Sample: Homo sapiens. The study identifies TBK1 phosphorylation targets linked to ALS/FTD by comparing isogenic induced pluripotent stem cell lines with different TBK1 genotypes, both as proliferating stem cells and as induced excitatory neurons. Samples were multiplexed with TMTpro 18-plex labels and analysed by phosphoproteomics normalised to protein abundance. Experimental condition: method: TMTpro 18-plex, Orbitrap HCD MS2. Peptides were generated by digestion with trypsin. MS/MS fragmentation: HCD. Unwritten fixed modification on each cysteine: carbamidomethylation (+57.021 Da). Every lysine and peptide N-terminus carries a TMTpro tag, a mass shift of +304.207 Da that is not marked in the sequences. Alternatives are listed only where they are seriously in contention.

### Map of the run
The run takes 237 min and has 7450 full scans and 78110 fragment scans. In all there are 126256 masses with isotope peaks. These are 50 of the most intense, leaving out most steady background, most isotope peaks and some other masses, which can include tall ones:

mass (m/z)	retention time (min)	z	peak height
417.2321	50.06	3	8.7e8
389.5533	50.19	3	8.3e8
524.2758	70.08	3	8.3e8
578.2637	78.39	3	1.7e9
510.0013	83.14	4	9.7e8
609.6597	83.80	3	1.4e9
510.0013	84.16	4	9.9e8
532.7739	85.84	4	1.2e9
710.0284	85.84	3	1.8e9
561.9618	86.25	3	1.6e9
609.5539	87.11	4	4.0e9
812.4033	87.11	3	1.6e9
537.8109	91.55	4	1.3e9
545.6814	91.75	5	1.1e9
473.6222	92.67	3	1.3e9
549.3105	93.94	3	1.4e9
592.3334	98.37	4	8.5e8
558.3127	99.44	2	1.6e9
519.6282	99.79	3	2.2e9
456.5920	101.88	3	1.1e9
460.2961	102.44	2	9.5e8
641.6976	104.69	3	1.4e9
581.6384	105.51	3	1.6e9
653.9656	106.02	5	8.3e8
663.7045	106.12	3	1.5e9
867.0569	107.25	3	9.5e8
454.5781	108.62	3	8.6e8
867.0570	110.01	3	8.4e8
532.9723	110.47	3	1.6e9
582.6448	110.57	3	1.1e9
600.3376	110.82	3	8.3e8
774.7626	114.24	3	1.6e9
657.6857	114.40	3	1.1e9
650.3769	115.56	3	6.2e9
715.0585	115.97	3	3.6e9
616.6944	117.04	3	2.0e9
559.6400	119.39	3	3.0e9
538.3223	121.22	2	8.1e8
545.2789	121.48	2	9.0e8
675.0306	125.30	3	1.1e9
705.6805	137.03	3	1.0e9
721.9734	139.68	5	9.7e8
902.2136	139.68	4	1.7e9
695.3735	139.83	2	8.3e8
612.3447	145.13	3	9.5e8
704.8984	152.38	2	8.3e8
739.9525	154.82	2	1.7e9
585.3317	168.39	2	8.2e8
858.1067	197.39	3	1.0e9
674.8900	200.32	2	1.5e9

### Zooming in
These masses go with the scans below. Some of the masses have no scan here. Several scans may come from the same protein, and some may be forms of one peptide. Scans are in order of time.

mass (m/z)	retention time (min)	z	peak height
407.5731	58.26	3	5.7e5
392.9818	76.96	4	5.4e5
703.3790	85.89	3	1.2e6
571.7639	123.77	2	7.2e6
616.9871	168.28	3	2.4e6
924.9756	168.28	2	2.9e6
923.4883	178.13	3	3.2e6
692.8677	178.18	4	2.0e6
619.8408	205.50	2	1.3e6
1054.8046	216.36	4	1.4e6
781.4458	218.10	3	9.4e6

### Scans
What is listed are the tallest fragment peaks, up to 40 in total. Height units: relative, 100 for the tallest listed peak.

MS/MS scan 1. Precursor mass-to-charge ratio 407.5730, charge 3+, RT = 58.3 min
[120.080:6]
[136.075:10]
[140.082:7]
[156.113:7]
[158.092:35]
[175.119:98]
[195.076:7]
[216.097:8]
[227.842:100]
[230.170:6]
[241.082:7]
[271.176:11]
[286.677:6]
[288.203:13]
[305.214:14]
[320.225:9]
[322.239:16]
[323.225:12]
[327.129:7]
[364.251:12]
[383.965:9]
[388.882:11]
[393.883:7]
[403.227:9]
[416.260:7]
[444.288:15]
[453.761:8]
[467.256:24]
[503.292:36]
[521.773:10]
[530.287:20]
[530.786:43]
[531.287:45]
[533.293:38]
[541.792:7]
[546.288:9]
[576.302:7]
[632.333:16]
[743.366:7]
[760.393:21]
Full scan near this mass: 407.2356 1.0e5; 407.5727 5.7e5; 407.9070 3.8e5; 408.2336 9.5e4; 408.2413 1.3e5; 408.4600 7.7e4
Peak annotations: 175.12 = y1 +R, 288.20 = y2 +L, 416.26 = y3 +Q, 503.29 = y4 +S, 632.33 = y5 +E, 760.39 = y6 +Q, 403.23 = b4++, 467.26 = b5++ +Q, 158.09 = y1-NH3, 271.18 = y2-NH3, 743.37 = y6-NH3, 286.68 = b2-NH3++, 305.21 = tag ion
Assignment: RQESQLR
Certainty: confident, 99%

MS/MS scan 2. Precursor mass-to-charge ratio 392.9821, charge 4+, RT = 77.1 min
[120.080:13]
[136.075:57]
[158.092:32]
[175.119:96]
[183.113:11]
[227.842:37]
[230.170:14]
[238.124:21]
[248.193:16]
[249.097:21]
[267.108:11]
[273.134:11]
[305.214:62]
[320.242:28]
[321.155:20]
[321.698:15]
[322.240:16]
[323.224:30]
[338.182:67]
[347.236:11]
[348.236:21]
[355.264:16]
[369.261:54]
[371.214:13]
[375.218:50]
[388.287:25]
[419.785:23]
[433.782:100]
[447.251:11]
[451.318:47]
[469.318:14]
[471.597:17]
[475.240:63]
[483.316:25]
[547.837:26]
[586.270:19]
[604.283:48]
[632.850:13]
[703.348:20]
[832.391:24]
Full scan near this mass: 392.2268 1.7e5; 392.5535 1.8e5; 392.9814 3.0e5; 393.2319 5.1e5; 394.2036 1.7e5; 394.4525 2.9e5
Peak annotations: 175.12 = y1 +R, 338.18 = y2 +Y, 475.24 = y3 +H, 238.12 = y3++, 604.28 = y4 +E, 703.35 = y5 +V, 832.39 = y6 +E, 369.26 = b1++ +K, 433.78 = b2++ +E, 483.32 = b3++ +V, 547.84 = b4++ +E, 158.09 = y1-NH3, 321.16 = y2-NH3, 586.27 = y4-H2O, 249.10 = internal EH-H2O, 267.11 = internal EH, 136.08 = immonium Y, 305.21 = tag ion
Assignment: KEVEHYR
Certainty: confident, 99%

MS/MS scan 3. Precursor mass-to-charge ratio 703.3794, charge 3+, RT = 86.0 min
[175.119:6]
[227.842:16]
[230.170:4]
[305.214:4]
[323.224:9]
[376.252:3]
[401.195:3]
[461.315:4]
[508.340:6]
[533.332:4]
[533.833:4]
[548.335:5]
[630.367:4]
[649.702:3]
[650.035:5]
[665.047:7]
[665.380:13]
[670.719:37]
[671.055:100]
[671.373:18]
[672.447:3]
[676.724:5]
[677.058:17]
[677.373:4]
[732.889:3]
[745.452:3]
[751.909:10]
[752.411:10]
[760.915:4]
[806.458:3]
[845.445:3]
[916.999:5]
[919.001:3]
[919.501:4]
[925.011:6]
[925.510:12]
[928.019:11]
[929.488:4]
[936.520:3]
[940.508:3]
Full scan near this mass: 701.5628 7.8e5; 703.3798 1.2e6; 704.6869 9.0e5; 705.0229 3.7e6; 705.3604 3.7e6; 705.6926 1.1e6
Peak annotations: 508.34 = y2 +GK, 461.32 = b1 +R, 630.37 = b9-H3PO4++, 751.91 = b11-H3PO4++, 670.72 = prec-H3PO4+++, 305.21 = tag ion, 752.41 = b11-H3PO4++ 13C
Assignment: RPRPPNAPS[Phospho]QDGK
Certainty: probable, 90%

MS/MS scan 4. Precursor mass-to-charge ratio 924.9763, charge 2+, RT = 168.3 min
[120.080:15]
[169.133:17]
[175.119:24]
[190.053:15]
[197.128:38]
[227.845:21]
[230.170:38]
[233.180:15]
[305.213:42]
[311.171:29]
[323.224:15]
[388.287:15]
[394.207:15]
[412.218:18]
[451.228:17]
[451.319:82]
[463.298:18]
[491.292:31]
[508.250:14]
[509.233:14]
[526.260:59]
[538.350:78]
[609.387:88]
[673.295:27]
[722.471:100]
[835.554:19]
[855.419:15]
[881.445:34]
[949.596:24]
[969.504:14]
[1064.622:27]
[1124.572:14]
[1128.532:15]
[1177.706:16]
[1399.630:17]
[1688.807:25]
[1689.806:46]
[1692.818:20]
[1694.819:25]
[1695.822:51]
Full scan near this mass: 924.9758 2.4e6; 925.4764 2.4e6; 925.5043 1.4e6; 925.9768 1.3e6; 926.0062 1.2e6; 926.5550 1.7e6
Peak annotations: 451.32 = y1 +K, 855.42 = y4 +ECD, 491.29 = b1 +W, 881.45 = b4 +QFD, 463.30 = a1, 120.08 = immonium F, 305.21 = tag ion
Assignment: WQFDIECDK
Certainty: confident, 99%

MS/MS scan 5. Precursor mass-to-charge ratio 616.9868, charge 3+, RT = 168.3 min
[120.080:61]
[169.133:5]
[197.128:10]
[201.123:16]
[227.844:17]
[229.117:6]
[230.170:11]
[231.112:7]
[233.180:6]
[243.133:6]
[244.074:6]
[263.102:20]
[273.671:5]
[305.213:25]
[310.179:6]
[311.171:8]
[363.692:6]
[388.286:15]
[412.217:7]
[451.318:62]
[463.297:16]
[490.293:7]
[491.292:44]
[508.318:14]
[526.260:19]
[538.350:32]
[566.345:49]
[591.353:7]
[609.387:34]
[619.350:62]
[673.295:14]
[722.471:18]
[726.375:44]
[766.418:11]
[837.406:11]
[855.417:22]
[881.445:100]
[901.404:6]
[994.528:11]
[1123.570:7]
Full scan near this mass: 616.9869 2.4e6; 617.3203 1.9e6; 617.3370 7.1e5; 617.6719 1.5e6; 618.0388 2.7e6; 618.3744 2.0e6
Same neutral mass as scan 4, at another charge and at about the same time. Shared peaks include that scan's b1, b4, y1 and y4.
Peak annotations: 451.32 = y1 +K, 566.35 = y2 +D, 726.38 = y3 +C, 363.69 = y3++, 855.42 = y4 +E, 491.29 = b1 +W, 619.35 = b2 +Q, 766.42 = b3 +F, 881.45 = b4 +D, 994.53 = b5 +I, 1123.57 = b6 +E, 837.41 = y4-H2O, 463.30 = a1, 591.35 = a2, 201.12 = internal DI-CO, 229.12 = internal DI, 243.13 = internal IE, 263.10 = internal FD, 120.08 = immonium F, 305.21 = tag ion
Assignment: WQFDIECDK
Certainty: confident, 99%

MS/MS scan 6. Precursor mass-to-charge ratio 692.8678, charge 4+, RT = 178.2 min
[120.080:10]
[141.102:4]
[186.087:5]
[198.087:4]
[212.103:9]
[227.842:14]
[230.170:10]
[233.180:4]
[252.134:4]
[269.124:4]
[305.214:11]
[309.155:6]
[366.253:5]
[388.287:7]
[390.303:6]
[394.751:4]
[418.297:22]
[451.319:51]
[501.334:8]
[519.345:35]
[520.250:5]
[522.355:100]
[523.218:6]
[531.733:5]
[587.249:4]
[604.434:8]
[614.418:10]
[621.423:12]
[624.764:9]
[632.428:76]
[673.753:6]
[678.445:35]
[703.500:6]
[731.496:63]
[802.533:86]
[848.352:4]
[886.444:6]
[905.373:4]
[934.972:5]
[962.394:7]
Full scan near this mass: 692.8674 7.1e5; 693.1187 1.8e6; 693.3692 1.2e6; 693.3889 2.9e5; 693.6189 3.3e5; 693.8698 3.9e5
Peak annotations: 451.32 = y1 +K, 522.36 = y2 +A, 621.42 = y3 +V, 678.45 = y4 +G, 418.30 = b1 +L, 519.35 = b2 +T, 632.43 = b3 +L, 731.50 = b4 +V, 802.53 = b5 +A, 886.44 = y17-H3PO4++, 934.97 = y18-H3PO4++, 501.33 = b2-H2O, 614.42 = b3-H2O, 390.30 = a1, 604.43 = a3, 703.50 = a4, 186.09 = internal QG, 212.10 = internal PN, 252.13 = internal PPG, 269.12 = internal GPN, 309.16 = internal PPGG, 520.25 = internal PPGGPN, 305.21 = tag ion
Assignment: LTLVAPPGGPNGDS[Phospho]SGGTQGVAK
Certainty: unlikely, 35%
Other contenders: LTLVAPPGGPNGDSS[Phospho]GGTQGVAK (unlikely, 35%); LTLVAPPGGPNGDSSGGT[Phospho]QGVAK (unlikely, 20%)
Too few site-determining ions to place the modification firmly.

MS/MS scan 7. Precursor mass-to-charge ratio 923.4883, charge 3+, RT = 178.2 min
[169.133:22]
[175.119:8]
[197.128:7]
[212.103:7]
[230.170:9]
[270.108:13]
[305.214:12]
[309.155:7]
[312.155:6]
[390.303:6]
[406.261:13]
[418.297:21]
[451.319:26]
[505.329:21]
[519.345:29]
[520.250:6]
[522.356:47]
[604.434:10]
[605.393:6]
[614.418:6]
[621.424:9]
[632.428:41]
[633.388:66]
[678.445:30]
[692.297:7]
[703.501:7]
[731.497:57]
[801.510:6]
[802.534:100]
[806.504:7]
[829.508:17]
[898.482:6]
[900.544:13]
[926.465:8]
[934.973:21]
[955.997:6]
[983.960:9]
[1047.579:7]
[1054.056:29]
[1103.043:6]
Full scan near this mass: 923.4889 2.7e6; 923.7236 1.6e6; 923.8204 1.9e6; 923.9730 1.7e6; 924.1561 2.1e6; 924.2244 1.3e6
Peak annotations: 451.32 = y1 +K, 522.36 = y2 +A, 621.42 = y3 +V, 678.45 = y4 +G, 806.50 = y5 +Q, 983.96 = y18++, 418.30 = b1 +L, 519.35 = b2 +T, 632.43 = b3 +L, 731.50 = b4 +V, 802.53 = b5 +A, 505.33 = y2-NH3, 934.97 = y18-H3PO4++, 614.42 = b3-H2O, 390.30 = a1, 604.43 = a3, 703.50 = a4, 212.10 = internal PN, 309.16 = internal PPGG, 520.25 = internal PPGGPN, 305.21 = tag ion
Assignment: LTLVAPPGGPNGDS[Phospho]SGGTQGVAK
Certainty: unlikely, 35%
Other contenders: LTLVAPPGGPNGDSS[Phospho]GGTQGVAK (unlikely, 35%); LTLVAPPGGPNGDSSGGT[Phospho]QGVAK (unlikely, 20%)
Too few site-determining ions to place the modification firmly.

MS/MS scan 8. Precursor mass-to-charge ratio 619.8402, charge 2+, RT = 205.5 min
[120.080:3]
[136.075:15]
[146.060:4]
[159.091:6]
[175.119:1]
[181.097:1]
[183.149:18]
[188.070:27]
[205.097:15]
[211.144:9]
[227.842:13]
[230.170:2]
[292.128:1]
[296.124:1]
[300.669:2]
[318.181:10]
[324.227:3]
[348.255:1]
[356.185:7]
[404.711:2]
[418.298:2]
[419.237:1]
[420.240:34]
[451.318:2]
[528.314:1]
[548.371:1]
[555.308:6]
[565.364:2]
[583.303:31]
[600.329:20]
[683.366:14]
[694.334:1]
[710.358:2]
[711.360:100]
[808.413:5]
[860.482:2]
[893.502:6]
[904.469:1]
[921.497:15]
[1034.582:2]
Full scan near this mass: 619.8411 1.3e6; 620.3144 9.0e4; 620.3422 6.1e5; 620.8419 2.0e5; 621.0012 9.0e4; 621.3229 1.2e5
Peak annotations: 205.10 = y1 +W, 318.18 = y2 +L, 528.31 = y4 +PL, 420.24 = b1 +D, 583.30 = b2 +Y, 711.36 = b3 +Q, 808.41 = b4 +P, 921.50 = b5 +L, 1034.58 = b6 +L, 694.33 = b3-NH3, 904.47 = b5-NH3, 555.31 = a2, 683.37 = a3, 893.50 = a5, 183.15 = internal PL-CO, 211.14 = internal PL, 292.13 = internal YQ, 324.23 = internal PLL, 136.08 = immonium Y, 159.09 = immonium W
Assignment: DYQPLLW
Certainty: confident, 99%

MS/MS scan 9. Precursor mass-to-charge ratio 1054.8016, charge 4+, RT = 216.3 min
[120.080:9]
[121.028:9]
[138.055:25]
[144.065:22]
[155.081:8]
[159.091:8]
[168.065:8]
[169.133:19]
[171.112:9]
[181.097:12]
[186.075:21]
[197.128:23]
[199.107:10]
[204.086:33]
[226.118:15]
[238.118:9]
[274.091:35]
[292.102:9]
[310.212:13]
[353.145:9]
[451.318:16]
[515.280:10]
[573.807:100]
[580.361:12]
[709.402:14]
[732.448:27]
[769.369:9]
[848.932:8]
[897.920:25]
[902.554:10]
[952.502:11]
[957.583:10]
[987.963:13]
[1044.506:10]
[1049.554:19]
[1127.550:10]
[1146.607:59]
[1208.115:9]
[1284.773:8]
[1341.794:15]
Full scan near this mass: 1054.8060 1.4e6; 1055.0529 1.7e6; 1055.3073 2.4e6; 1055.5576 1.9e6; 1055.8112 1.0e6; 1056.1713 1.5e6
Peak annotations: 451.32 = y1 +K, 580.36 = y2 +E, 709.40 = y3 +E, 952.50 = y5 +GW, 1049.55 = y6 +P, 1146.61 = y7 +P, 573.81 = y7++, 769.37 = b10++, 897.92 = b12++ +EQ, 1208.12 = b18++, 848.93 = b12-H3PO4++, 987.96 = b14-H2O++, 1044.51 = b15-H2O++, 155.08 = internal PG, 169.13 = internal PV-CO, 171.11 = internal GL, 181.10 = internal PT-H2O, 197.13 = internal PV, 199.11 = internal PT, 226.12 = internal QP, 310.21 = internal LPV, 120.08 = immonium F, 159.09 = immonium W
Assignment: RGSLQAYT[Phospho]FEEQPTLPVLLPTSSGLPPGWEEK
Certainty: possible, 50%
Other contenders: RGSLQAY[Phospho]TFEEQPTLPVLLPTSSGLPPGWEEK (unlikely, 20%); RGS[Phospho]LQAYTFEEQPTLPVLLPTSSGLPPGWEEK (unlikely, 20%)
Too few site-determining ions to place the modification firmly.

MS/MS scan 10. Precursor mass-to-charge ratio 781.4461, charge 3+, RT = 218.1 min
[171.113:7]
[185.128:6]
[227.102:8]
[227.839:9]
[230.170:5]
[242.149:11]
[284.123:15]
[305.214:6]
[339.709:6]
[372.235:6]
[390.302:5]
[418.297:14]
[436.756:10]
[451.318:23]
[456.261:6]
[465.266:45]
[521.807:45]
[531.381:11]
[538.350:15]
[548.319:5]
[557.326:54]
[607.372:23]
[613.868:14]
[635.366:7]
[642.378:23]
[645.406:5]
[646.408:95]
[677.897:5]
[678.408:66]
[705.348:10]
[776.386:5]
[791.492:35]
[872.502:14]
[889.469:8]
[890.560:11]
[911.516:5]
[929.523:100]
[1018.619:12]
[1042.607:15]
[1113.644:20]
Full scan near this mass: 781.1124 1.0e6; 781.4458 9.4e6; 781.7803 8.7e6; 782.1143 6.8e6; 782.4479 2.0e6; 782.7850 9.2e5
Peak annotations: 451.32 = y1 +K, 538.35 = y2 +S, 705.35 = y3 +S[Phospho], 776.39 = y4 +A, 889.47 = y5 +I, 418.30 = b1 +I, 531.38 = b2 +L, 646.41 = b3 +D, 872.50 = b5 +PE, 929.52 = b6 +G, 1042.61 = b7 +L, 1113.64 = b8 +A, 607.37 = y3-H3PO4, 678.41 = y4-H3PO4, 339.71 = y4-H3PO4++, 791.49 = y5-H3PO4, 890.56 = y6-H3PO4, 1018.62 = y8-H3PO4, 911.52 = b6-H2O, 390.30 = a1, 171.11 = internal GL, 185.13 = internal LA, 227.10 = internal PE, 242.15 = internal GLA, 284.12 = internal PEG, 305.21 = tag ion
Assignment: ILDPEGLALGAVIAS[Phospho]SK
Certainty: probable, 95%

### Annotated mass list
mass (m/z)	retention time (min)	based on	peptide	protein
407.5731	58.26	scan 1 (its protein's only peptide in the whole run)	RQESQLR	CMTM6 (rests on one peptide)
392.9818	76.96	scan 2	KEVEHYR	FTSJ3
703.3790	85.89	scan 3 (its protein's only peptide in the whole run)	RPRPPNAPS[Phospho]QDGK	YBX3 (rests on one peptide)
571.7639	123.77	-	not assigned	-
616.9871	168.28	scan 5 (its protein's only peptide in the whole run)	WQFDIECDK	MAD2L1 (rests on one peptide)
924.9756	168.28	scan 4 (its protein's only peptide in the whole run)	WQFDIECDK	MAD2L1 (rests on one peptide)
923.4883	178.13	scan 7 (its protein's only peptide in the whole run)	LTLVAPPGGPNGDS[Phospho]SGGTQGVAK (site uncertain)	UBN1 (rests on one peptide)
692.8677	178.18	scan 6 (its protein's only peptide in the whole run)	LTLVAPPGGPNGDS[Phospho]SGGTQGVAK (site uncertain)	UBN1 (rests on one peptide)
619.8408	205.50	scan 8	DYQPLLW	FTSJ3
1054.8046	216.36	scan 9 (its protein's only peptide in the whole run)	RGSLQAYT[Phospho]FEEQPTLPVLLPTSSGLPPGWEEK (site uncertain)	NEDD4 (rests on one peptide)
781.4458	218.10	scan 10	ILDPEGLALGAVIAS[Phospho]SK	FTSJ3

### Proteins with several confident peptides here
- Scans 2, 8 and 10: 3 peptides of pre-rRNA 2'-O-ribose RNA methyltransferase FTSJ3 (FTSJ3, Q8IY81). These scans cover residues 163-169, 662-678 and 722-728 of its 847 residues.